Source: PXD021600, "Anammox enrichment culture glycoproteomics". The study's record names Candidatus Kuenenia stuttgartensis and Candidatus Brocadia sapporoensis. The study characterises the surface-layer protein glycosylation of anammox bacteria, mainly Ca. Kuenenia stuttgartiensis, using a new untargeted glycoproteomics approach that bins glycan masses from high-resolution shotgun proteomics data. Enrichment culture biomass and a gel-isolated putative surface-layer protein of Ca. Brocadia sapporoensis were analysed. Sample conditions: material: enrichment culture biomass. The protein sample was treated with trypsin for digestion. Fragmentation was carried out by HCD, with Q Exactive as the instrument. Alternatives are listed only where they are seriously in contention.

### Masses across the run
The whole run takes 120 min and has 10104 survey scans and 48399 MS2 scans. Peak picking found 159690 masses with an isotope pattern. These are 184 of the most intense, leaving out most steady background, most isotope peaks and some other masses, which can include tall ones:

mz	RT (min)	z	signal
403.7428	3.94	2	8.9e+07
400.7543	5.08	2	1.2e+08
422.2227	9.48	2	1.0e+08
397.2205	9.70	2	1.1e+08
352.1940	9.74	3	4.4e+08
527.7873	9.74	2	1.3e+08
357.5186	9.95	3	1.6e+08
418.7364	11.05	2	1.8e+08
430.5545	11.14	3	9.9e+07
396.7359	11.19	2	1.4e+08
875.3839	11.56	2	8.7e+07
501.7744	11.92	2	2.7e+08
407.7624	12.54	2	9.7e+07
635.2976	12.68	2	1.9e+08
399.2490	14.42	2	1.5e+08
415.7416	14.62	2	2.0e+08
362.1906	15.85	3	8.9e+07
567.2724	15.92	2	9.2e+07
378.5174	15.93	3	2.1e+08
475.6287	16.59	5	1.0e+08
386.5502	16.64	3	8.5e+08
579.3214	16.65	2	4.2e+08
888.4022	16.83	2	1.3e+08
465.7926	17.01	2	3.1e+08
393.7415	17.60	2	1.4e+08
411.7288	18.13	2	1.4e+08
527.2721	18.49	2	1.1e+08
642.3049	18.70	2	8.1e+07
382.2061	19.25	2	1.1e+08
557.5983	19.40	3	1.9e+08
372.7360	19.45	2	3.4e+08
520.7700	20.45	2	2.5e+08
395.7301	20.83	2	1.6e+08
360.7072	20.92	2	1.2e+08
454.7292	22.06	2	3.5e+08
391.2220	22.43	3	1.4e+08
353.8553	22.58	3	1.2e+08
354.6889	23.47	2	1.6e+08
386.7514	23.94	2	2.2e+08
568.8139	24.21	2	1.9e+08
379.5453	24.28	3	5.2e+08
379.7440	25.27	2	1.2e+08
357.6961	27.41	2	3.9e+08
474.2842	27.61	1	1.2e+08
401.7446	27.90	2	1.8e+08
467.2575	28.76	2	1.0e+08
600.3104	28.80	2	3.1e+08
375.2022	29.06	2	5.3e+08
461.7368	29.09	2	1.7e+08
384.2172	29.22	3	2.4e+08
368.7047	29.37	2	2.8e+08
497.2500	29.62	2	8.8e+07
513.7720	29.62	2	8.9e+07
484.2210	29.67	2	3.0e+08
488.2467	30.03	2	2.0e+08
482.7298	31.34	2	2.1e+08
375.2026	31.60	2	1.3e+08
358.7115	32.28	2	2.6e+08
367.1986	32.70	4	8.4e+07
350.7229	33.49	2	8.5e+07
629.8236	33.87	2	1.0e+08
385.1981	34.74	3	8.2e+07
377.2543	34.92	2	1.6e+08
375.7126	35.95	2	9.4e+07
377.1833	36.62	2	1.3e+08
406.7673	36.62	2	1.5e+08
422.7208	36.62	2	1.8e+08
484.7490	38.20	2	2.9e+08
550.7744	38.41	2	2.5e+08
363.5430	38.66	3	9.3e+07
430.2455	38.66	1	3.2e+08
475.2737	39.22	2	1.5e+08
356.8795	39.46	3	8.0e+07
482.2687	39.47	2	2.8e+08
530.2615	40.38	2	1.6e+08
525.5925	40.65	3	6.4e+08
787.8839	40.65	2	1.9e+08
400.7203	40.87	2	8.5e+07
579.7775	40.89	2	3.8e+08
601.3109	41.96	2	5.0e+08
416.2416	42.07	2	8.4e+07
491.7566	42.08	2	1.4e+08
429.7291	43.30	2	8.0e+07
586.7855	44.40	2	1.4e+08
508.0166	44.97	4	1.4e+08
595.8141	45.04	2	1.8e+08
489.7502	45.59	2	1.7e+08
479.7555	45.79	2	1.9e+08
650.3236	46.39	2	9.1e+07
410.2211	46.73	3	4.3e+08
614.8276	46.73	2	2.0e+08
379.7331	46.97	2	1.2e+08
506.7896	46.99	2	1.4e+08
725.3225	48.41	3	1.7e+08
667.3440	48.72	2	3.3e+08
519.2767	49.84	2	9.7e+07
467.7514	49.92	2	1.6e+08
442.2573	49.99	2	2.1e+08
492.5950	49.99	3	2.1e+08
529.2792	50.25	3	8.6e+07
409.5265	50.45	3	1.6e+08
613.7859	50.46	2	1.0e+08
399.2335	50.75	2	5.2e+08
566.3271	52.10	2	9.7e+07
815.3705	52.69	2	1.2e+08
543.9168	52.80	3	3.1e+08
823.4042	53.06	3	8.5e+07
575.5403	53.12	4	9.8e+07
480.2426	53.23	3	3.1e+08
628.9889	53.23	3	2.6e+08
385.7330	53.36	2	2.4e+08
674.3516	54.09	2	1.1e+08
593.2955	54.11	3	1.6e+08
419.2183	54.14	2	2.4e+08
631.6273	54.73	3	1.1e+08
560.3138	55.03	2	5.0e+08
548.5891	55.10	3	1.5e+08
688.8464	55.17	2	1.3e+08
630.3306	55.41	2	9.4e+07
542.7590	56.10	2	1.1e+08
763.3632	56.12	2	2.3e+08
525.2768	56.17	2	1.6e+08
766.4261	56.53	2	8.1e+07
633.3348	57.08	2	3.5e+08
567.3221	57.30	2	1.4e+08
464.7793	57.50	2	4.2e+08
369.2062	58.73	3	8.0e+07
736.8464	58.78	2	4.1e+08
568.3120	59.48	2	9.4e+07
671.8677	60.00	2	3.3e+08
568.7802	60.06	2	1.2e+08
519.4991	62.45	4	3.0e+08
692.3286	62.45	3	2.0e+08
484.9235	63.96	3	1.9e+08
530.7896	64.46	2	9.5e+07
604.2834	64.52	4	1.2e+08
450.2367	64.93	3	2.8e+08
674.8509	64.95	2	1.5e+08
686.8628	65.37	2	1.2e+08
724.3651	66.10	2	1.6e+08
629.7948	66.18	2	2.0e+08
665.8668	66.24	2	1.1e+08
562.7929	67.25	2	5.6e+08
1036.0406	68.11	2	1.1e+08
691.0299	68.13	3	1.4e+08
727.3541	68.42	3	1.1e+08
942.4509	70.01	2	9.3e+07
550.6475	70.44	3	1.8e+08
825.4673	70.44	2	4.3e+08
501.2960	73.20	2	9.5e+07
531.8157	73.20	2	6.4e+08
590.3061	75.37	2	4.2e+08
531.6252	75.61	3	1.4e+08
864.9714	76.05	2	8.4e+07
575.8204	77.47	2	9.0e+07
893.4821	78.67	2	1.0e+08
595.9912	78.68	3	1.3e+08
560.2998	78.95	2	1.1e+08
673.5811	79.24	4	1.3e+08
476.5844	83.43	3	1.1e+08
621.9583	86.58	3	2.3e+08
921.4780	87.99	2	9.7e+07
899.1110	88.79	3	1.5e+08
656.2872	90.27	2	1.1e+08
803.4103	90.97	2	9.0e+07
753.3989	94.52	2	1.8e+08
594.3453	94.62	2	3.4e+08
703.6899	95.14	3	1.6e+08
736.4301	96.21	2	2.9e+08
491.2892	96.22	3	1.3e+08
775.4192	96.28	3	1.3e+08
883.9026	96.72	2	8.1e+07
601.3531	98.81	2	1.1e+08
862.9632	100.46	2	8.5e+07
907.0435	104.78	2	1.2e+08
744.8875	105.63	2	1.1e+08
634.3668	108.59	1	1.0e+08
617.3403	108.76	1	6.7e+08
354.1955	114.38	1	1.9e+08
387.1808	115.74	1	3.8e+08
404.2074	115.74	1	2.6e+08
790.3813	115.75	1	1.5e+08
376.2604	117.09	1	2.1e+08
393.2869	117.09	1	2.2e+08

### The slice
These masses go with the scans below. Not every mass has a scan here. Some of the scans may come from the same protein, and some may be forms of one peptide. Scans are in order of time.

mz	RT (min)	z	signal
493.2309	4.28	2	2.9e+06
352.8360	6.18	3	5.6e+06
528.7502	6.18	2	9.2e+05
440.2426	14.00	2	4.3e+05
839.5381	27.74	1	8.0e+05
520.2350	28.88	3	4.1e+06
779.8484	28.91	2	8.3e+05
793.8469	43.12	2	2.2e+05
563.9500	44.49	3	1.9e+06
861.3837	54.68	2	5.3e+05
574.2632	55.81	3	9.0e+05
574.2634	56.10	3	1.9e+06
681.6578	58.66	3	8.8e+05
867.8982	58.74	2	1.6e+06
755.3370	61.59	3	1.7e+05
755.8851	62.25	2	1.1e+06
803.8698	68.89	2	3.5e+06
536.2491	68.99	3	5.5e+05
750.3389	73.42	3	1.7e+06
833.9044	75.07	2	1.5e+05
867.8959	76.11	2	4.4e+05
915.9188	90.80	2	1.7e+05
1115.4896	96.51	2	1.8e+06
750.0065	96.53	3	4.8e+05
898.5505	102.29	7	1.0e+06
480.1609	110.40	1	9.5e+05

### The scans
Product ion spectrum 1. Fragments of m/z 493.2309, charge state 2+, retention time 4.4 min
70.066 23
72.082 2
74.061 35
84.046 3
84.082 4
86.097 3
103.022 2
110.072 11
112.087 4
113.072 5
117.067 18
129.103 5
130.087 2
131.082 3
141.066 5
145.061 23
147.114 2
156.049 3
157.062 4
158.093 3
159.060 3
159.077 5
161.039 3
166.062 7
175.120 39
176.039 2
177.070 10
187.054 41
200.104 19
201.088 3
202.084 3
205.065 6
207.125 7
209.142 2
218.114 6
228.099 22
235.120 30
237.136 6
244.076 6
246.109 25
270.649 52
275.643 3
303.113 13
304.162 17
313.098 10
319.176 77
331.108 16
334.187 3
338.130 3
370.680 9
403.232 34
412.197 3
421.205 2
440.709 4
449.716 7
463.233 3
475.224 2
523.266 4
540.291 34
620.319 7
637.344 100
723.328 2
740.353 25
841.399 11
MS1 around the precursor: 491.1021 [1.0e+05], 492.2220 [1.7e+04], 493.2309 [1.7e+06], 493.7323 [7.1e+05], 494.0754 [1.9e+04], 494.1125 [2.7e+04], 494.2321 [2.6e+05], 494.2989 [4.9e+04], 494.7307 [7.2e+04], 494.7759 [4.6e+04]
Rank 1: SGTCPHVER (0.99)
Protein: Uncharacterized protein (KsCSTR_28180, Q1Q0T5, Kuenenia stuttgartiensis)
Ion assignments:
70.066,immonium P
72.082,immonium V
74.061,immonium T
84.046,immonium E-18
110.072,immonium H
112.087,immonium R-17
117.067,a2
131.082,int(GT-28)
141.066,int(GT-18)
145.061,b2
158.093,y1-17
159.077,int(GT)
175.120,y1
177.070,int(TC-28)
187.054,int(TC-18)
205.065,int(TC)
207.125,int(PH-28)
209.142,int(HV-28)
218.114,a3
228.099,b3-18
235.120,int(PH)
237.136,int(HV)
246.109,b3
270.649,y4^2
304.162,y2
319.176,y5^2
331.108,b4-18
334.187,int(PHV)
338.130,int(CPH)
370.680,y6^2
403.232,y3
412.197,y7-18^2
421.205,y7^2
440.709,y8-18^2
449.716,y8^2
463.233,int(PHVE)
523.266,y4-17
540.291,y4
620.319,y5-17
637.344,y5
723.328,y6-17
740.353,y6
841.399,y7

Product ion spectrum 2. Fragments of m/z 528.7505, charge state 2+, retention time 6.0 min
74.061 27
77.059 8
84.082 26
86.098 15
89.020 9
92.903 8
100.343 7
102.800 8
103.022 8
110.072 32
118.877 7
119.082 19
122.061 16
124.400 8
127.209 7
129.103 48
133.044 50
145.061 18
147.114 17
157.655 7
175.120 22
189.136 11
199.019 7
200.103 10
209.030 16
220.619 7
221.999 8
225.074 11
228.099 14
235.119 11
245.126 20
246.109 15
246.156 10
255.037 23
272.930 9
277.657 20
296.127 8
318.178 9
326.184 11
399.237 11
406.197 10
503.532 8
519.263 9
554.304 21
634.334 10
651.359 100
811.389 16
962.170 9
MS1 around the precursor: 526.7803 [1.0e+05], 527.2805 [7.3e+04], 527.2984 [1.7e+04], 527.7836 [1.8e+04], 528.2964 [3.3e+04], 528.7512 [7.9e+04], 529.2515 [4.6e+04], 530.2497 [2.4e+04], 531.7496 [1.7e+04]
Compared with scan 1, the neutral mass is about 71.04 Da heavier. Shared peaks include scan 1's b2, b3 and y1. Moved by the same mass, divided by the ion's charge: scan 1's y6 to 811.389, y6^2 to 406.197.
Rank 1: SGTC[+57.0215]PHVE[+14.0157]R (0.80) or SGTC[+57.0215]PHVER[+14.0157] (0.05)
Localization is not certain.
Protein: Uncharacterized protein (KsCSTR_28180, Q1Q0T5, Kuenenia stuttgartiensis)
Ion assignments, taking the likeliest candidate:
74.061,immonium T
110.072,immonium H
133.044,immonium C(cam)
145.061,b2
175.120,y1
228.099,b3-18
246.109,b3
277.657,y4^2
318.178,y2
326.184,y5^2
399.237,y3-18
406.197,y6^2
554.304,y4
634.334,y5-17
651.359,y5
811.389,y6

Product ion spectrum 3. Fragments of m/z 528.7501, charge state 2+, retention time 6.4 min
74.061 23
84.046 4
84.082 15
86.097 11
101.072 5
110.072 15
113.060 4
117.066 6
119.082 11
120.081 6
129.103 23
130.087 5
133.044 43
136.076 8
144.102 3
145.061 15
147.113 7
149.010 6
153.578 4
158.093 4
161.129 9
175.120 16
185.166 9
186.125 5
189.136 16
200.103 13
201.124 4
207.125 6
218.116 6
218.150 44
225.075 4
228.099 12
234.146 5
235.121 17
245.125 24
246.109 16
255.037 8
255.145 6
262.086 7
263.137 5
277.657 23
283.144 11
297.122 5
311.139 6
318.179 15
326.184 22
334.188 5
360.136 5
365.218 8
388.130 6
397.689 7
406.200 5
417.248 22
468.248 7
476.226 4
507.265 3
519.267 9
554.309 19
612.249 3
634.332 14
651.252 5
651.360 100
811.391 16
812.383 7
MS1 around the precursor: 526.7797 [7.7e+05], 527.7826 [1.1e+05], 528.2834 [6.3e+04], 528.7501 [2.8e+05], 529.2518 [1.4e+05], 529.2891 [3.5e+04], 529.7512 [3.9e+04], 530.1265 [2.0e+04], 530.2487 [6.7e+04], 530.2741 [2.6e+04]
Compared with scan 1, this peptide measures about 71.04 Da heavier. Shared peaks include scan 1's b2, b3 and y1. Moved by the same mass, divided by the ion's charge: that scan's y6 to 811.391, y6^2 to 406.200.
Rank 1: SGTC[+57.0215]PHVE[+14.0157]R (0.85)
Protein: Uncharacterized protein (KsCSTR_28180, Q1Q0T5, Kuenenia stuttgartiensis)
Ion assignments:
74.061,immonium T
110.072,immonium H
117.066,a2
133.044,immonium C(cam)
145.061,b2
158.093,y1-17
175.120,y1
207.125,int(PH-28)
218.116,a3
228.099,b3-18
235.121,int(PH)
246.109,b3
262.086,int(TC[+57.0215])
277.657,y4^2
318.179,y2
326.184,y5^2
334.188,int(PHV)
388.130,b4-18
397.689,y6-17^2
406.200,y6^2
417.248,y3
476.226,y8-18^2
554.309,y4
634.332,y5-17
651.360,y5
811.391,y6

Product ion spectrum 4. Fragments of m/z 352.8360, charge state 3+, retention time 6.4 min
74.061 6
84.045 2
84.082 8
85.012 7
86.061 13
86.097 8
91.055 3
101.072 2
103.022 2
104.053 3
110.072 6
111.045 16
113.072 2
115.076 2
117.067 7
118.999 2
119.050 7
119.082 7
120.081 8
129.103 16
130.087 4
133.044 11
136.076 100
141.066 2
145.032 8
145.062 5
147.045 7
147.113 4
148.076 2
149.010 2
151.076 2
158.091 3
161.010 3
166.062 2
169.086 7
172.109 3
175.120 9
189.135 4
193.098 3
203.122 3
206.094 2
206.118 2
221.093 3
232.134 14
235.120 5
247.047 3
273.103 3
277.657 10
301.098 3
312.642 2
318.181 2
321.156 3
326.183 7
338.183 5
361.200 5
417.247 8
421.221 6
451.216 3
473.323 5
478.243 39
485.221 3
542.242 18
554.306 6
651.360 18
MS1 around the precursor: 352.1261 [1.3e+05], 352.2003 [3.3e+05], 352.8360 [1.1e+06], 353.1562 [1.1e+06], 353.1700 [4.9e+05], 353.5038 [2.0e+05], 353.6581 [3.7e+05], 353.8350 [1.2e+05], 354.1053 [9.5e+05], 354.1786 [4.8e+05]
The same neutral mass as scan 3, in a different charge state and at about the same time. The peaks in common include scan 3's b2, y1, y2, y3, y4, y4^2, y5 and y5^2.
Rank 1: SGTC[+57.0215]PHVE[+14.0157]R (0.55) or SGTC[+57.0215]PHVER[+14.0157] (0.35)
Localization is not certain.
Protein: Uncharacterized protein (KsCSTR_28180, Q1Q0T5, Kuenenia stuttgartiensis)
Ion assignments, taking the likeliest candidate:
74.061,immonium T
110.072,immonium H
117.067,a2
133.044,immonium C(cam)
145.062,b2
158.091,y1-17
175.120,y1
277.657,y4^2
318.181,y2
326.183,y5^2
417.247,y3
554.306,y4
651.360,y5

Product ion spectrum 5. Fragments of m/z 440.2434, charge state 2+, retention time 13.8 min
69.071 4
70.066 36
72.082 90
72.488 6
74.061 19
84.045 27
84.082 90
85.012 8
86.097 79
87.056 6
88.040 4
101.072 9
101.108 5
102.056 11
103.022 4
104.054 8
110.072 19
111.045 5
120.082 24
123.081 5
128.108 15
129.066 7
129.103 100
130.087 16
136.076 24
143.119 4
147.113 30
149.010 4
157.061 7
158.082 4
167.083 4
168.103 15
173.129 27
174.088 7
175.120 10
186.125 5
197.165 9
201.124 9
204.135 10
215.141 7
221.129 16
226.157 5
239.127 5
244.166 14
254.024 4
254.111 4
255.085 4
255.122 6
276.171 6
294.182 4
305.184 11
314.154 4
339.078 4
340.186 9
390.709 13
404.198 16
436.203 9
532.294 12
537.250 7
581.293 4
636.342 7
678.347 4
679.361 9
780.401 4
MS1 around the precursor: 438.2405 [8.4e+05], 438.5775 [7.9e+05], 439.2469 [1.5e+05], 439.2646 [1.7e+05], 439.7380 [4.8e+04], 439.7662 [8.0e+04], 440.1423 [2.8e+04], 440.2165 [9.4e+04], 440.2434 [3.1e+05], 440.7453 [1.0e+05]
Rank 1: VTFKC[+57.0215]PK (0.95)
Protein: Uncharacterized protein (KsCSTR_28180, Q1Q0T5, Kuenenia stuttgartiensis)
Ion assignments:
70.066,immonium P
72.082,immonium V
74.061,immonium T
84.082,immonium K-17
101.108,immonium K
120.082,immonium F
129.103,y1-18
130.087,y1-17
147.113,y1
173.129,a2
201.124,b2
226.157,y2-18
244.166,y2
340.186,y5^2
390.709,y6^2
404.198,y3
436.203,int(FKC[+57.0215])
532.294,y4
537.250,int(TFKC[+57.0215])
679.361,y5
780.401,y6

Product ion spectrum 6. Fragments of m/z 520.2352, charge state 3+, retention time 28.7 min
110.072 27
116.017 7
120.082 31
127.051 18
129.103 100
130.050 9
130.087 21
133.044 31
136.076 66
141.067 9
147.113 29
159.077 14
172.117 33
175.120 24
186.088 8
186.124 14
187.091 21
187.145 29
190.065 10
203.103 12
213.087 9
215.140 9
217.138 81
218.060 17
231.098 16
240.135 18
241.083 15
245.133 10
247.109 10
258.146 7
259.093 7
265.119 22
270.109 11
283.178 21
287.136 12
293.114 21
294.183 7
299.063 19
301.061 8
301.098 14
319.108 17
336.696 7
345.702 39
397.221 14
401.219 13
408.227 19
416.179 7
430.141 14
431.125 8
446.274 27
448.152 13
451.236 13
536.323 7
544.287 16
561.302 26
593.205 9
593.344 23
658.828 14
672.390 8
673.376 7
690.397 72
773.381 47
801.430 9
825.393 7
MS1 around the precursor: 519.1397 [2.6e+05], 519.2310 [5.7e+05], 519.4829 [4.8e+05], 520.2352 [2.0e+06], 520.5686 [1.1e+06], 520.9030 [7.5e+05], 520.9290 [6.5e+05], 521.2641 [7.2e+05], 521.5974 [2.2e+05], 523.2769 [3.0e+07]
Rank 1: C[+57.0215]GTEYEEPGKNFK (0.99)
Protein: Uncharacterized protein (KsCSTR_28180, Q1Q0T5, Kuenenia stuttgartiensis)
Ion assignments:
120.082,immonium F
129.103,y1-18
130.087,y1-17
133.044,a1
136.076,immonium Y
147.113,y1
190.065,a2
218.060,b2
283.178,int(PGK)
294.183,y2
301.098,b3-18
319.108,b3
345.702,y6^2
397.221,int(PGKN)
401.219,y7-18^2
408.227,y3
430.141,b4-18
448.152,b4
536.323,y4
544.287,int(PGKNF)
593.205,b5-18
593.344,y5
673.376,y6-17
690.397,y6
801.430,y7-18

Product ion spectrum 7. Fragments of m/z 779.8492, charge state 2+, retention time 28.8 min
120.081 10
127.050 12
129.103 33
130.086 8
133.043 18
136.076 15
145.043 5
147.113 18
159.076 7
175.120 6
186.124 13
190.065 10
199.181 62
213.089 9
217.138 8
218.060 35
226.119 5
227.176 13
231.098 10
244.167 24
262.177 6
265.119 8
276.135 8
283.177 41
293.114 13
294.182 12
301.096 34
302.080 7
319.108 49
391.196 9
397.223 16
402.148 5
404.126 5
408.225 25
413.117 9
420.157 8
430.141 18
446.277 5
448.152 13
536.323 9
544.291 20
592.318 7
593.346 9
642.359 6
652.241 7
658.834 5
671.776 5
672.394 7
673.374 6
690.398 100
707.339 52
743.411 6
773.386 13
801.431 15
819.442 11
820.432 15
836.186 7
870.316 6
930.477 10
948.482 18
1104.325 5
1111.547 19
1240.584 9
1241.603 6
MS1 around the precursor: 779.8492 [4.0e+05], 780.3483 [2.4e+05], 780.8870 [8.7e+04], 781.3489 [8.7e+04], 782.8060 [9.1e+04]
Same neutral mass as scan 6, at another charge and at about the same time. Shared peaks include scan 6's b3, b4, y1, y2, y3, y4, y5 and y6.
Rank 1: C[+57.0215]GTEYEEPGKNFK (0.99)
Protein: Uncharacterized protein (KsCSTR_28180, Q1Q0T5, Kuenenia stuttgartiensis)
Ion assignments:
120.081,immonium F
129.103,y1-18
130.086,y1-17
133.043,a1
136.076,immonium Y
147.113,y1
159.076,int(GT)
186.124,int(GK)
190.065,a2
213.089,int(TE-18)
218.060,b2
231.098,int(TE)
265.119,int(EY-28)
283.177,int(PGK)
293.114,int(EY)
294.182,y2
301.096,b3-18
319.108,b3
391.196,y3-17
397.223,int(PGKN)
408.225,y3
420.157,a4
430.141,b4-18
448.152,b4
536.323,y4
544.291,int(PGKNF)
593.346,y5
673.374,y6-17
690.398,y6
801.431,y7-18
819.442,y7
930.477,y8-18
948.482,y8
1111.547,y9
1240.584,y10

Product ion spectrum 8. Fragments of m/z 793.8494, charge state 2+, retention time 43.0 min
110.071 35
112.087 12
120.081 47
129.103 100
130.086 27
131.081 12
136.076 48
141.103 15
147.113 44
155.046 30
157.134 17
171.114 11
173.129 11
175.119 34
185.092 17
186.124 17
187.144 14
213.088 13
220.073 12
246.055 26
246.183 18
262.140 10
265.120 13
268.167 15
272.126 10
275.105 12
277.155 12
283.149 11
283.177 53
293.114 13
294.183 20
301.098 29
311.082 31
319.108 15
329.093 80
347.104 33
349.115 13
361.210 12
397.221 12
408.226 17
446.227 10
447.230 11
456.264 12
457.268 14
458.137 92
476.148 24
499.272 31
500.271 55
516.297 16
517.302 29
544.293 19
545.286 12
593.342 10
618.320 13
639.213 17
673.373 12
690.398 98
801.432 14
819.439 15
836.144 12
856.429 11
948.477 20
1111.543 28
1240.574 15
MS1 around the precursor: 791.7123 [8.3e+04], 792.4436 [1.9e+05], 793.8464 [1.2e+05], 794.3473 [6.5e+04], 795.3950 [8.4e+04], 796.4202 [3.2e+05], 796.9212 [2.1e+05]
Against scan 7, the neutral mass is about 28.00 Da heavier. Recurring here: scan 7's y2, y3, y5, y6, y7, y8, y9 and y10. Shifted by that mass: scan 7's b2 to 246.055, b3 to 347.104, b4 to 476.148.
Rank 1: [+27.9949]-C[+57.0215]GTEYEEPGKNFK (0.90)
Protein: Uncharacterized protein (KsCSTR_28180, Q1Q0T5, Kuenenia stuttgartiensis)
Ion assignments:
120.081,immonium F
129.103,y1-18
130.086,y1-17
136.076,immonium Y
147.113,y1
186.124,int(GK)
246.055,b2
265.120,int(EY-28)
275.105,int(EY-18)
277.155,y2-17
283.177,int(PGK)
293.114,int(EY)
294.183,y2
319.108,a3
329.093,b3-18
347.104,b3
397.221,int(PGKN)
408.226,y3
458.137,b4-18
476.148,b4
544.293,int(PGKNF)
593.342,y5
639.213,b5
673.373,y6-17
690.398,y6
801.432,y7-18
819.439,y7
948.477,y8
1111.543,y9
1240.574,y10

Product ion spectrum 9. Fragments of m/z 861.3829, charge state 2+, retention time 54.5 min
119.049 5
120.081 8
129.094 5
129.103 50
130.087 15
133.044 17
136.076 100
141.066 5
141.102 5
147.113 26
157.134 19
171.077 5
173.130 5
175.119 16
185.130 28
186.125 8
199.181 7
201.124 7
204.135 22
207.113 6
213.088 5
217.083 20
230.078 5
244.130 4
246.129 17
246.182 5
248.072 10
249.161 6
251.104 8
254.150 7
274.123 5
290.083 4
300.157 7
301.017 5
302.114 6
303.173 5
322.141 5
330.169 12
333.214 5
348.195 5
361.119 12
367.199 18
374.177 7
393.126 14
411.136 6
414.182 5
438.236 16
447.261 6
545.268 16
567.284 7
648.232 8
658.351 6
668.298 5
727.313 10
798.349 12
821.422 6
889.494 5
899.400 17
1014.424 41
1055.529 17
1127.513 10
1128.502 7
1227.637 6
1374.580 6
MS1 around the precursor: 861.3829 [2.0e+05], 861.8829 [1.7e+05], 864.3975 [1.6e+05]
Rank 1: IAYSC[+57.0215]IN[+0.9840]TAC[+57.0215]EAYGK (0.99)
Protein: Uncharacterized protein (KsCSTR_28180, Q1Q0T5, Kuenenia stuttgartiensis)
Ion assignments:
129.103,y1-18
130.087,y1-17
133.044,immonium C(cam)
136.076,immonium Y
147.113,y1
157.134,a2
185.130,b2
186.125,y2-18
204.135,y2
217.083,int(N[+0.9840]T)
246.129,int(C[+57.0215]I-28)
248.072,int(SC[+57.0215])
251.104,int(YS)
274.123,int(C[+57.0215]I)
290.083,int(C[+57.0215]E)
322.141,int(AYS)
330.169,int(IN[+0.9840]T)
348.195,b3
361.119,int(AC[+57.0215]E)
367.199,y3
393.126,int(YSC[+57.0215]-18)
411.136,int(YSC[+57.0215])
438.236,y4
567.284,y5
727.313,y6
798.349,y7
899.400,y8
1014.424,y9
1127.513,y10
1374.580,y12

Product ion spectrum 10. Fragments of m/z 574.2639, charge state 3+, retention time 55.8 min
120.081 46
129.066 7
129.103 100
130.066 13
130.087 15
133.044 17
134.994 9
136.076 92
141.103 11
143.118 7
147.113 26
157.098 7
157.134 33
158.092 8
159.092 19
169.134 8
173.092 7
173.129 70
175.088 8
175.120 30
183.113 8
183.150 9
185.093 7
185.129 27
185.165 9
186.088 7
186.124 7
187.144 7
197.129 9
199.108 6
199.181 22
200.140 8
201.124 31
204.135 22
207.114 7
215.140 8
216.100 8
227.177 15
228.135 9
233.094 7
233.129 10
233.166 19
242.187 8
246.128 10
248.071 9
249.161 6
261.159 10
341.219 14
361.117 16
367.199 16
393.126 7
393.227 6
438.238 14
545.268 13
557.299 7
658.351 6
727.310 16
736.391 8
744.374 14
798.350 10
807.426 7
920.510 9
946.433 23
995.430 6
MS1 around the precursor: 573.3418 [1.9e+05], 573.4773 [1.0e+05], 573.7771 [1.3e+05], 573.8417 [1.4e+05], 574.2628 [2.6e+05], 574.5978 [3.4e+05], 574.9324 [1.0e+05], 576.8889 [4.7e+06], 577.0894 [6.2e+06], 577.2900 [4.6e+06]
Against scan 9, the neutral mass is about 0.98 Da lighter. Shared peaks include that scan's b2, y1, y2, y3, y4, y6 and y7.
Rank 1: IAYSC[+57.0215]INTAC[+57.0215]EAYGK (0.99)
Protein: Uncharacterized protein (KsCSTR_28180, Q1Q0T5, Kuenenia stuttgartiensis)
Ion assignments:
129.103,y1-18
130.087,y1-17
133.044,immonium C(cam)
136.076,immonium Y
147.113,y1
157.134,a2
185.129,b2
186.124,y2-18
204.135,y2
361.117,int(AC[+57.0215]E)
367.199,y3
438.238,y4
727.310,y6
798.350,y7
995.430,y9-18

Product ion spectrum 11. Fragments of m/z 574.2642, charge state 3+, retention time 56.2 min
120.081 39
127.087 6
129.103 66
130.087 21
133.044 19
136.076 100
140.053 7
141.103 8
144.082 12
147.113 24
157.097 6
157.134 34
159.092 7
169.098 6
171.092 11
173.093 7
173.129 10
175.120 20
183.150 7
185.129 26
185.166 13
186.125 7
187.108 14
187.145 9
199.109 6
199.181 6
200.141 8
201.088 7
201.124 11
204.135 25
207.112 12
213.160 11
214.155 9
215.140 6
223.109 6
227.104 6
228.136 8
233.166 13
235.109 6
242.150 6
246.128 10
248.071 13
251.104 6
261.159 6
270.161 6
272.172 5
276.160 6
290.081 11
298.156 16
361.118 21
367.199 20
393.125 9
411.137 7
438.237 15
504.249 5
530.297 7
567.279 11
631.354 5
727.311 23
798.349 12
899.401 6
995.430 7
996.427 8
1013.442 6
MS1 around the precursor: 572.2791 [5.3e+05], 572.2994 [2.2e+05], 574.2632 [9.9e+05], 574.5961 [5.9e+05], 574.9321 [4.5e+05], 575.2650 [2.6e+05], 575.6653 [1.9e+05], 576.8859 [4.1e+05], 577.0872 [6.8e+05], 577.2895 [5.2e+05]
The same precursor as scan 10 and at about the same time. Recurring here: scan 10's b2, y1, y2, y3, y4, y6 and y7.
Rank 1: IAYSC[+57.0215]INTAC[+57.0215]EAYGK (0.99)
Protein: Uncharacterized protein (KsCSTR_28180, Q1Q0T5, Kuenenia stuttgartiensis)
Ion assignments:
129.103,y1-18
130.087,y1-17
133.044,immonium C(cam)
136.076,immonium Y
147.113,y1
157.134,a2
173.093,int(TA)
185.129,b2
186.125,y2-18
187.108,y2-17
200.141,int(IN-28)
201.088,int(EA)
204.135,y2
207.112,int(AY-28)
223.109,int(YS-28)
228.136,int(IN)
235.109,int(AY)
248.071,int(SC[+57.0215])
251.104,int(YS)
290.081,int(C[+57.0215]E)
361.118,int(AC[+57.0215]E)
367.199,y3
393.125,int(YSC[+57.0215]-18)
411.137,int(YSC[+57.0215])
438.237,y4
567.279,y5
727.311,y6
798.349,y7
899.401,y8
995.430,y9-18
996.427,y9-18 M+1
1013.442,y9

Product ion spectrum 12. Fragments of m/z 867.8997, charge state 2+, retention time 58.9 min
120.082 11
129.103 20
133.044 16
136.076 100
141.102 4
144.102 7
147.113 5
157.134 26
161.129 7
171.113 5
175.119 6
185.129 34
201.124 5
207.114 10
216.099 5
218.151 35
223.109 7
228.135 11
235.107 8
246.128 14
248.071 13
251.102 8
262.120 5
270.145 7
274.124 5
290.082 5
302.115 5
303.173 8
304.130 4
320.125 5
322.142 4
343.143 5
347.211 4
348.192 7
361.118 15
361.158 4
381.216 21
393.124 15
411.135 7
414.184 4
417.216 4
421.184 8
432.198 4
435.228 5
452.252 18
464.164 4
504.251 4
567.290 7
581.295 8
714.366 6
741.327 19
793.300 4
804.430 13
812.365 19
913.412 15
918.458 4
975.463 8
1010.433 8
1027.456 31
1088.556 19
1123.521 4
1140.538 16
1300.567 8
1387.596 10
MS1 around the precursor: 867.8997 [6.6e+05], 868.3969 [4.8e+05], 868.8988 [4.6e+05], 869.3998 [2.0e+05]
Rank 1: not identified

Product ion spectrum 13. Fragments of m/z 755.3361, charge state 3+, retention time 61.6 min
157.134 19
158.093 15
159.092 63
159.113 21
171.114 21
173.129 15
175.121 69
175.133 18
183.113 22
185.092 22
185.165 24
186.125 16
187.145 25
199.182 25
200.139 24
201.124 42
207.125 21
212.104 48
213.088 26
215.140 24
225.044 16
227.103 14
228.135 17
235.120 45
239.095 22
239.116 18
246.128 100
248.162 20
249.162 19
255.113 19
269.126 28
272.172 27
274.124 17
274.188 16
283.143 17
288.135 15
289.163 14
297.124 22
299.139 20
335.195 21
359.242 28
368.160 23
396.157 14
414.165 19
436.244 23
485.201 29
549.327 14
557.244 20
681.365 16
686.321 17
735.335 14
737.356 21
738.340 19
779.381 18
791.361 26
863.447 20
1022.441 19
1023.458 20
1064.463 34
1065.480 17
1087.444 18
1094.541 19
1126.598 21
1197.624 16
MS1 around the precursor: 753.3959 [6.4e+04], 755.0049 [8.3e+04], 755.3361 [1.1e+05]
Rank 1: C[+57.0215]IPHPGIC[+57.0215]EIC[+57.0215]M[+15.9949]DDITSTK isolated at M+1 (0.75)
Protein: Uncharacterized protein (KsCSTR_28180, Q1Q0T5, Kuenenia stuttgartiensis), if the peptide is right
Ion assignments:
246.128,a2
248.162,y2
274.124,b2
335.195,y3
436.244,y4
549.327,y5
557.244,int(PGIC[+57.0215]E)
779.381,y7
1064.463,b9

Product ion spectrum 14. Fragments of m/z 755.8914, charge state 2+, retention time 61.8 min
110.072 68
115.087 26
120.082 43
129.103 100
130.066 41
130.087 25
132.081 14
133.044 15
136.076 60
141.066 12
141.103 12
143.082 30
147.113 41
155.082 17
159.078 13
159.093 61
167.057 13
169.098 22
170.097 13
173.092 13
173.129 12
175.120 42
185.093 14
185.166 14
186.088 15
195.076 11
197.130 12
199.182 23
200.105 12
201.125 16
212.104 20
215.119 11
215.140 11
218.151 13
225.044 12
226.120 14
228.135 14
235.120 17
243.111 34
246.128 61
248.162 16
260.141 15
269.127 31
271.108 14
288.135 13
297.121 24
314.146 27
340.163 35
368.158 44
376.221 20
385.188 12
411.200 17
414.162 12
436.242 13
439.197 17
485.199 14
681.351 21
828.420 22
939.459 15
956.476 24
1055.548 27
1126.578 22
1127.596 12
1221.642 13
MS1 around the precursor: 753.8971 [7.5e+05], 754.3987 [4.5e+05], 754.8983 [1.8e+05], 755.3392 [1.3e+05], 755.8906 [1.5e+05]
Rank 1: AAGNAAVQFTNTFAK (0.99)
Protein: Putative general secretion pathway protein D (pulD, A0A6G7GUN4, Kuenenia stuttgartiensis)
Ion assignments:
115.087,a2
120.082,immonium F
129.103,y1-18
130.087,y1-17
143.082,b2
147.113,y1
200.105,b3
201.125,y2-17
218.151,y2
243.111,int(AGN)
297.121,b4-17
314.146,b4
368.158,b5-17
385.188,b5
439.197,b6-17
681.351,y6
828.420,y7
939.459,y8-17
956.476,y8
1055.548,y9
1126.578,y10

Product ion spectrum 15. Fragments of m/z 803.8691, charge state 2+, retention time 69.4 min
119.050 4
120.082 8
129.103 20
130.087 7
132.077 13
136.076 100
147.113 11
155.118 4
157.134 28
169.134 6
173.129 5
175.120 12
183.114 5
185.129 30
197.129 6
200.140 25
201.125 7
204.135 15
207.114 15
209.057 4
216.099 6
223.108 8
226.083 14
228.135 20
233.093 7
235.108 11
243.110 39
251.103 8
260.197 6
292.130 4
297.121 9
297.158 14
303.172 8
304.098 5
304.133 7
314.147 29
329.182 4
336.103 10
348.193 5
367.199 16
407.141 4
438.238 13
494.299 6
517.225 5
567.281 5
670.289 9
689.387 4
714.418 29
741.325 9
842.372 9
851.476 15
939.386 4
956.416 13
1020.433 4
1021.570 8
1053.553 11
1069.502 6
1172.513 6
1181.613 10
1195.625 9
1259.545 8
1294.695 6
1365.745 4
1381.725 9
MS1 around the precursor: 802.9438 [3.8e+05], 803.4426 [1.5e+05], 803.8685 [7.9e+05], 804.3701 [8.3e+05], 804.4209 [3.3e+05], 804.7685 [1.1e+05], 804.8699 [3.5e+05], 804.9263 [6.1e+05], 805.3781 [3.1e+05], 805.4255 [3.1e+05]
Compared with scan 10, the neutral mass is about 114.05 Da lighter. Shared peaks include that scan's b2, y1, y2, y3 and y4.
Rank 1: IAYSCINTACEAYGK (0.99)
Protein: Uncharacterized protein (KsCSTR_28180, Q1Q0T5, Kuenenia stuttgartiensis)
Ion assignments:
129.103,y1-18
130.087,y1-17
136.076,immonium Y
147.113,y1
157.134,a2
185.129,b2
204.135,y2
292.130,int(AYG)
304.098,int(ACE)
304.133,int(SCI)
329.182,int(INT)
348.193,b3
367.199,y3
438.238,y4
567.281,y5
670.289,y6
741.325,y7
842.372,y8
939.386,y9-17
956.416,y9
1069.502,y10
1172.513,y11
1259.545,y12

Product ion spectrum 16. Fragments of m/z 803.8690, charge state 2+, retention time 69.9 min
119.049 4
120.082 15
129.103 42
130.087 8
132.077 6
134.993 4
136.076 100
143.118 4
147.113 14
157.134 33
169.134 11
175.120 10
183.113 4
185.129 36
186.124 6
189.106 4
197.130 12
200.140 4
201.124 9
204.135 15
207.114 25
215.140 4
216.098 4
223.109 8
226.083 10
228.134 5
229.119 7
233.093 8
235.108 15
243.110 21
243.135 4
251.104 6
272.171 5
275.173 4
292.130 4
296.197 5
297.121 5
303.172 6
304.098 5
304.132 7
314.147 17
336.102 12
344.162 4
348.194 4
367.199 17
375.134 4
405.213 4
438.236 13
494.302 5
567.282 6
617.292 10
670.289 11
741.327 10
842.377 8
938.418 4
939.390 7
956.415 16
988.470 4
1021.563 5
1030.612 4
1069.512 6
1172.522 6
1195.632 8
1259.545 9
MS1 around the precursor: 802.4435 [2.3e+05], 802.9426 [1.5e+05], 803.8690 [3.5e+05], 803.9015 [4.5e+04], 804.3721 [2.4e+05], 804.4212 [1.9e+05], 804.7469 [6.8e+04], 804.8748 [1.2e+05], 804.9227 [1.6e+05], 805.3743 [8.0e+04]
The same precursor as scan 15 and at about the same time. The peaks in common include that scan's y5, y6, y7, y8, y9, y10, y11 and y12.
Rank 1: IAYSCINTACEAYGK (0.99)
Protein: Uncharacterized protein (KsCSTR_28180, Q1Q0T5, Kuenenia stuttgartiensis)
Ion assignments:
129.103,y1-18
130.087,y1-17
136.076,immonium Y
147.113,y1
157.134,a2
185.129,b2
186.124,y2-18
200.140,int(IN-28)
204.135,y2
207.114,int(AY-28)
216.098,int(NT)
223.109,int(YS-28)
228.134,int(IN)
233.093,int(YS-18)
235.108,int(AY)
251.104,int(YS)
292.130,int(AYG)
304.098,int(ACE)
304.132,int(SCI)
348.194,b3
367.199,y3
375.134,int(ACEA)
438.236,y4
567.282,y5
670.289,y6
741.327,y7
842.377,y8
939.390,y9-17
956.415,y9
1069.512,y10
1172.522,y11
1259.545,y12

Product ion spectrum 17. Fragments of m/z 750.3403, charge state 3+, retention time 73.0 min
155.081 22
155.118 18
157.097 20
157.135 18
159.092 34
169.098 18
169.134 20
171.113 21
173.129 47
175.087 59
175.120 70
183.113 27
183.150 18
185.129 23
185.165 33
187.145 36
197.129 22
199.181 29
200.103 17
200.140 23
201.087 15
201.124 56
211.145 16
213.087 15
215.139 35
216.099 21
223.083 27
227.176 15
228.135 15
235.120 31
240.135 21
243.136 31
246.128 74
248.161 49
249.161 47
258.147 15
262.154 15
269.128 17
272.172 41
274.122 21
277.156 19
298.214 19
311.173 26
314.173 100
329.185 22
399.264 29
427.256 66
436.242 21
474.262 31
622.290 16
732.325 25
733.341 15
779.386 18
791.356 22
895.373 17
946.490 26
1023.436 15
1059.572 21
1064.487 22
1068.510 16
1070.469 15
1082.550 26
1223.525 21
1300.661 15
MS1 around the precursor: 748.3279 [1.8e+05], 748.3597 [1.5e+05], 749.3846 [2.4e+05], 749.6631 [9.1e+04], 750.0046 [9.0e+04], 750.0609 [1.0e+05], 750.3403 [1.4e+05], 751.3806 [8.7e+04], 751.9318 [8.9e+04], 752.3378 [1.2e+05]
Rank 1: C[+57.0215]IPHPGIC[+57.0215]EIC[+57.0215]MDDITSTK isolated at M+2 (0.45)
Protein: Uncharacterized protein (KsCSTR_28180, Q1Q0T5, Kuenenia stuttgartiensis), if the peptide is right
Ion assignments:
159.092,y3-18^2
246.128,a2
248.161,y2
274.122,b2
436.242,y4
779.386,y7
1070.469,y9

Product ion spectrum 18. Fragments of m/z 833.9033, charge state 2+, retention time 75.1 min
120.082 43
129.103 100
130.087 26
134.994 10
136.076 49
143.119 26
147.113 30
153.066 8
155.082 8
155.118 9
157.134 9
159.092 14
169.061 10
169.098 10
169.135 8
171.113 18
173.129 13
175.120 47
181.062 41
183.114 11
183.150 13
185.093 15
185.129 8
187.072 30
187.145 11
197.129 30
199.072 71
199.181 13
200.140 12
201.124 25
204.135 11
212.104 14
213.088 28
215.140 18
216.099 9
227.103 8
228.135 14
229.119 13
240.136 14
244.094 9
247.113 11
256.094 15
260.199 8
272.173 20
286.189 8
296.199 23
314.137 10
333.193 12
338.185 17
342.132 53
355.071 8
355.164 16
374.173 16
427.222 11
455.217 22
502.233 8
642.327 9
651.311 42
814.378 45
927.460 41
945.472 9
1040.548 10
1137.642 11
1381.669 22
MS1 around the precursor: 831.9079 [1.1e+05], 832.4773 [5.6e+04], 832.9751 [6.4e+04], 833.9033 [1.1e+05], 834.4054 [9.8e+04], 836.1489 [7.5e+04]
Rank 1: EGVPDEIIYPSEYR (0.95)
Protein: Putative general secretion pathway protein D (pulD, A0A6G7GUN4, Kuenenia stuttgartiensis)
Ion assignments:
136.076,immonium Y
169.061,b2-18
175.120,y1
187.072,b2
314.137,int(PSE)
338.185,y2
342.132,int(PDE)
455.217,int(PDEI)
651.311,y5
814.378,y6
927.460,y7
1040.548,y8
1381.669,y11

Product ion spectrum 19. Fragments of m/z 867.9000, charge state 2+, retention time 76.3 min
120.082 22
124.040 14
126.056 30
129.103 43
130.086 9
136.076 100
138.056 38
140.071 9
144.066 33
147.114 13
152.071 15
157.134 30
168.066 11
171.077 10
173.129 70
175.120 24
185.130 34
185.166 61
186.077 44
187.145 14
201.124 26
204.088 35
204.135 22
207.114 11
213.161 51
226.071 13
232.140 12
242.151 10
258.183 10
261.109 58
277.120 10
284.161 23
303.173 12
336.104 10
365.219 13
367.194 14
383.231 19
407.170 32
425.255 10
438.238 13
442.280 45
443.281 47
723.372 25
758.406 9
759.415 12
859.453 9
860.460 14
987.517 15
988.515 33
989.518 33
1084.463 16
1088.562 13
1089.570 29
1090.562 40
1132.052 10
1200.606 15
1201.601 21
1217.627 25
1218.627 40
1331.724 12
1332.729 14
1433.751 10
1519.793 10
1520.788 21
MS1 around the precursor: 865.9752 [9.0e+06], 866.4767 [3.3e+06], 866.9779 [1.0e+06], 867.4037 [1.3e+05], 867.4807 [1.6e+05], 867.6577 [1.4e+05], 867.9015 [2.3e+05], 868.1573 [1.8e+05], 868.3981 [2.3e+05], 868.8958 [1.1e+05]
Rank 1: IAYSC[+57.0215]INTAC[+57.0215]E[+14.0157]AYGK (0.35)
Protein: Uncharacterized protein (KsCSTR_28180, Q1Q0T5, Kuenenia stuttgartiensis), if the peptide is right
Ion assignments:
129.103,y1-18
130.086,y1-17
136.076,immonium Y
147.114,y1
157.134,a2
185.130,b2
204.135,y2
438.238,y4

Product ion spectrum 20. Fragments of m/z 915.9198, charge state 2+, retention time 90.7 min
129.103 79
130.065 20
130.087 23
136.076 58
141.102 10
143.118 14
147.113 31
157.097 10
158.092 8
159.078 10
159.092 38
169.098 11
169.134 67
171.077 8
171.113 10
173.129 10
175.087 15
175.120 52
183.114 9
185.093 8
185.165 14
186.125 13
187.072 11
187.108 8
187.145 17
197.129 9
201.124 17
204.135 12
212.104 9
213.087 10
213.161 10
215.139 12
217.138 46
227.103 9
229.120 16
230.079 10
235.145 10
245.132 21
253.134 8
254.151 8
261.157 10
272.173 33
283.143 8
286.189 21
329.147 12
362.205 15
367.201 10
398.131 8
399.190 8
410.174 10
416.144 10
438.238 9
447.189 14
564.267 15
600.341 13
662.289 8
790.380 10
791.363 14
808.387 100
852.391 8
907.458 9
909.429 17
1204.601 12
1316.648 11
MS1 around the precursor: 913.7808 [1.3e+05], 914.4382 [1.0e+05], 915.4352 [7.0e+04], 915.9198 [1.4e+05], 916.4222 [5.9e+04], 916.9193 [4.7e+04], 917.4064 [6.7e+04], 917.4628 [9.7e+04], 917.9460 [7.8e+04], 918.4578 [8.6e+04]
Rank 1: VGGDGEFDFVPFSDTNK (0.98)
Protein: Putative general secretion pathway protein D (pulD, A0A6G7GUN4, Kuenenia stuttgartiensis)
Ion assignments:
129.103,a2
130.087,y1-17
147.113,y1
157.097,b2
186.125,a3
230.079,int(GGD)
261.157,y2
329.147,b4
362.205,y3
410.174,int(FDF)
447.189,int(PFSD)
564.267,y5
662.289,b7
790.380,y7-18
791.363,y7-17
808.387,y7
907.458,y8

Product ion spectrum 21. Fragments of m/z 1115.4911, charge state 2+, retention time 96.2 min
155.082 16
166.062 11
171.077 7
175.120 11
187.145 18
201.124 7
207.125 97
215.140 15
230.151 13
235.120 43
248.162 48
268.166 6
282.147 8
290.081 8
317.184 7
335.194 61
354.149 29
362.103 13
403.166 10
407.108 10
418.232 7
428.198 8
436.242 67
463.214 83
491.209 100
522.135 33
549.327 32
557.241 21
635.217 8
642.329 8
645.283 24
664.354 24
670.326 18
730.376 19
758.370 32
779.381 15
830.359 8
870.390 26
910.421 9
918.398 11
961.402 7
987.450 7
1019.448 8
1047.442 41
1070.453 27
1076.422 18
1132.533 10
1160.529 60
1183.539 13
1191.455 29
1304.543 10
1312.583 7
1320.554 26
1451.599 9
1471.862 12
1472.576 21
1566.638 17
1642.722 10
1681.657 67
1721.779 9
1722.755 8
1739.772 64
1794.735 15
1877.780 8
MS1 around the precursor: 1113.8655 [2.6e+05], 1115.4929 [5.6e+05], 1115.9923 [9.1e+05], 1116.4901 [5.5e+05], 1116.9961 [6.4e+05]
Rank 1: C[+39.9949]IPHPGIC[+57.0215]EIC[+57.0215]MDDITSTK (0.75)
Protein: Uncharacterized protein (KsCSTR_28180, Q1Q0T5, Kuenenia stuttgartiensis), if the peptide is right
Ion assignments:
155.082,int(PG)
187.145,int(IT-28)
207.125,int(PH-28)
215.140,int(IT)
230.151,y2-18
235.120,int(PH)
248.162,y2
268.166,int(PGI)
290.081,int(C[+57.0215]E)
317.184,y3-18
335.194,y3
354.149,b3
362.103,int(MDD)
403.166,int(IC[+57.0215]E)
407.108,int(C[+57.0215]MD)
418.232,y4-18
428.198,int(PGIC[+57.0215])
436.242,y4
463.214,a4
491.209,b4
522.135,int(C[+57.0215]MDD)
549.327,y5
557.241,int(PGIC[+57.0215]E)
645.283,b6
664.354,y6
670.326,int(PGIC[+57.0215]EI)
730.376,a7
758.370,b7
779.381,y7
870.390,y15^2
910.421,y8
918.398,b8
987.450,y17^2
1019.448,a9
1047.442,b9
1070.453,y9
1132.533,a10
1160.529,b10
1183.539,y10
1312.583,y11
1320.554,b11
1451.599,b12
1566.638,b13
1642.722,y14
1681.657,b14
1722.755,y15-17
1739.772,y15
1794.735,b15
1877.780,b16-18

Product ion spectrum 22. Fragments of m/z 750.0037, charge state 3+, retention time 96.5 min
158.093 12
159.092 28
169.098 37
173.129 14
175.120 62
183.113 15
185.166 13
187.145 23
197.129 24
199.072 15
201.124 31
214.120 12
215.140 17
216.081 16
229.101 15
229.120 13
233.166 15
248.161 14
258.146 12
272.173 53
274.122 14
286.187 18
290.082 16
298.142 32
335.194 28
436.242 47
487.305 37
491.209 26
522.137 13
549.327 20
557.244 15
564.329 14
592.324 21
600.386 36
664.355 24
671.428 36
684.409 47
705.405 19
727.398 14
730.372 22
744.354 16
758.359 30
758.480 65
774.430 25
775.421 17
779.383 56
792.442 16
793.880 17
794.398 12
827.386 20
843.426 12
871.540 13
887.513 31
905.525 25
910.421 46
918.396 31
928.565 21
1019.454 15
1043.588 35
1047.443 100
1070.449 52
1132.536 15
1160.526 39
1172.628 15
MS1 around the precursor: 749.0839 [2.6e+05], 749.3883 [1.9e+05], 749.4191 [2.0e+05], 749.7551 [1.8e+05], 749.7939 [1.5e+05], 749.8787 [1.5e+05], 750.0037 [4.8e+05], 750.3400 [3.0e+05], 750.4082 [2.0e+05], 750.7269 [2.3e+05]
Rank 1: C[+57.0215]IPHPGIC[+57.0215]EIC[+57.0215]MDDITSTK isolated at M+1 (0.99)
Protein: Uncharacterized protein (KsCSTR_28180, Q1Q0T5, Kuenenia stuttgartiensis)
Ion assignments:
248.161,y2
274.122,b2
335.194,y3
436.242,y4
549.327,y5
664.355,y6
779.383,y7
910.421,y8
1070.449,y9

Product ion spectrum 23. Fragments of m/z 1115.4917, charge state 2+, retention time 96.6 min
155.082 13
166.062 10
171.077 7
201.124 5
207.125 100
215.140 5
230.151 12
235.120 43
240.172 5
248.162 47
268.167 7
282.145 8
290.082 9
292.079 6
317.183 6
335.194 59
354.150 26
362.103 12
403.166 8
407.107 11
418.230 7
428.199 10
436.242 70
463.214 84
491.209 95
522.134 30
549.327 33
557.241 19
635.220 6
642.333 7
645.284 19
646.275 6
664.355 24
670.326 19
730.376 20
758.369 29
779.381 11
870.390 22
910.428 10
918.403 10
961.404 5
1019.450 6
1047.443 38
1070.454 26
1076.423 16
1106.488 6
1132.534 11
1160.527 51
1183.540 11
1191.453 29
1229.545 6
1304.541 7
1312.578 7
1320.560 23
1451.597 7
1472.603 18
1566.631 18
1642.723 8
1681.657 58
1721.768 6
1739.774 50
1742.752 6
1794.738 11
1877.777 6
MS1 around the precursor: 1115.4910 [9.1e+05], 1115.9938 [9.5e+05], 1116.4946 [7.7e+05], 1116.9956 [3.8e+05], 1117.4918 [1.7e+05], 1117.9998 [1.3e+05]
Rank 1: C[+39.9949]IPHPGIC[+57.0215]EIC[+57.0215]MDDITSTK (0.70)
Protein: Uncharacterized protein (KsCSTR_28180, Q1Q0T5, Kuenenia stuttgartiensis), if the peptide is right
Ion assignments:
155.082,int(PG)
207.125,int(PH-28)
215.140,int(IT)
230.151,y2-18
235.120,int(PH)
248.162,y2
268.167,int(PGI)
290.082,int(C[+57.0215]E)
292.079,int(C[+57.0215]M)
317.183,y3-18
335.194,y3
354.150,b3
362.103,int(MDD)
403.166,int(IC[+57.0215]E)
407.107,int(C[+57.0215]MD)
418.230,y4-18
428.199,int(PGIC[+57.0215])
436.242,y4
463.214,a4
491.209,b4
522.134,int(C[+57.0215]MDD)
549.327,y5
557.241,int(PGIC[+57.0215]E)
645.284,b6
664.355,y6
670.326,int(PGIC[+57.0215]EI)
730.376,a7
758.369,b7
779.381,y7
870.390,y15^2
910.428,y8
918.403,b8
1019.450,a9
1047.443,b9
1070.454,y9
1106.488,precursor-18^2
1132.534,a10
1160.527,b10
1183.540,y10
1312.578,y11
1320.560,b11
1451.597,b12
1472.603,y12
1566.631,b13
1642.723,y14
1681.657,b14
1721.768,y15-18
1739.774,y15
1794.738,b15
1877.777,b16-18

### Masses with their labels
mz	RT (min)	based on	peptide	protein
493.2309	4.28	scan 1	SGTCPHVER	Uncharacterized protein (Q1Q0T5)
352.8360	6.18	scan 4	SGTC[+57.0215]PHVE[+14.0157]R (site uncertain)	Uncharacterized protein (Q1Q0T5)
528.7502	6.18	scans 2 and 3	SGTC[+57.0215]PHVE[+14.0157]R	Uncharacterized protein (Q1Q0T5)
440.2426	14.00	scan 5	VTFKC[+57.0215]PK	Uncharacterized protein (Q1Q0T5)
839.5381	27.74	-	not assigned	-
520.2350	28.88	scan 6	C[+57.0215]GTEYEEPGKNFK	Uncharacterized protein (Q1Q0T5)
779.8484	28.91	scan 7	C[+57.0215]GTEYEEPGKNFK	Uncharacterized protein (Q1Q0T5)
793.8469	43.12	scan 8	[+27.9949]-C[+57.0215]GTEYEEPGKNFK	Uncharacterized protein (Q1Q0T5)
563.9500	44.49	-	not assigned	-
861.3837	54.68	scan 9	IAYSC[+57.0215]IN[+0.9840]TAC[+57.0215]EAYGK	Uncharacterized protein (Q1Q0T5)
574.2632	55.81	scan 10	IAYSC[+57.0215]INTAC[+57.0215]EAYGK	Uncharacterized protein (Q1Q0T5)
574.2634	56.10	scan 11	IAYSC[+57.0215]INTAC[+57.0215]EAYGK	Uncharacterized protein (Q1Q0T5)
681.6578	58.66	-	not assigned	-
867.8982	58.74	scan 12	not assigned	-
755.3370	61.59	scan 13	C[+57.0215]IPHPGIC[+57.0215]EIC[+57.0215]M[+15.9949]DDITSTK isolated at M+1 (uncertain)	Uncharacterized protein (Q1Q0T5), if the peptide is right
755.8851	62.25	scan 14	AAGNAAVQFTNTFAK	pulD
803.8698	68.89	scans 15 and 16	IAYSCINTACEAYGK	Uncharacterized protein (Q1Q0T5)
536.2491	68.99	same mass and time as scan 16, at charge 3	IAYSCINTACEAYGK	Uncharacterized protein (Q1Q0T5)
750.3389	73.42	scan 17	C[+57.0215]IPHPGIC[+57.0215]EIC[+57.0215]MDDITSTK isolated at M+2 (only a guess)	Uncharacterized protein (Q1Q0T5), if the peptide is right
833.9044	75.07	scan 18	EGVPDEIIYPSEYR	pulD
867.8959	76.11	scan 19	IAYSC[+57.0215]INTAC[+57.0215]E[+14.0157]AYGK (only a guess)	Uncharacterized protein (Q1Q0T5), if the peptide is right
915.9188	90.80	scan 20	VGGDGEFDFVPFSDTNK	pulD
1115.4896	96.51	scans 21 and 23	C[+39.9949]IPHPGIC[+57.0215]EIC[+57.0215]MDDITSTK (uncertain)	Uncharacterized protein (Q1Q0T5), if the peptide is right
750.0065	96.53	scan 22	C[+57.0215]IPHPGIC[+57.0215]EIC[+57.0215]MDDITSTK isolated at M+1	Uncharacterized protein (Q1Q0T5)
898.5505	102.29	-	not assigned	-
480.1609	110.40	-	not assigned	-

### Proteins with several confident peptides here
- Scans 1, 2, 3, 4, 5, 6, 7, 8, 9, 10, 11, 15, 16 and 22: 5 peptides of Uncharacterized protein (KsCSTR_28180, Q1Q0T5, Kuenenia stuttgartiensis). These scans cover residues 85-118, 123-142 and 173-181 of its 181 residues. Scans 13, 17, 19, 21 and 23 may belong here too.
- Scans 14, 18 and 20: 3 peptides of Putative general secretion pathway protein D (pulD, A0A6G7GUN4, Kuenenia stuttgartiensis). These scans cover residues 68-81, 292-308 and 458-472 of its 670 residues.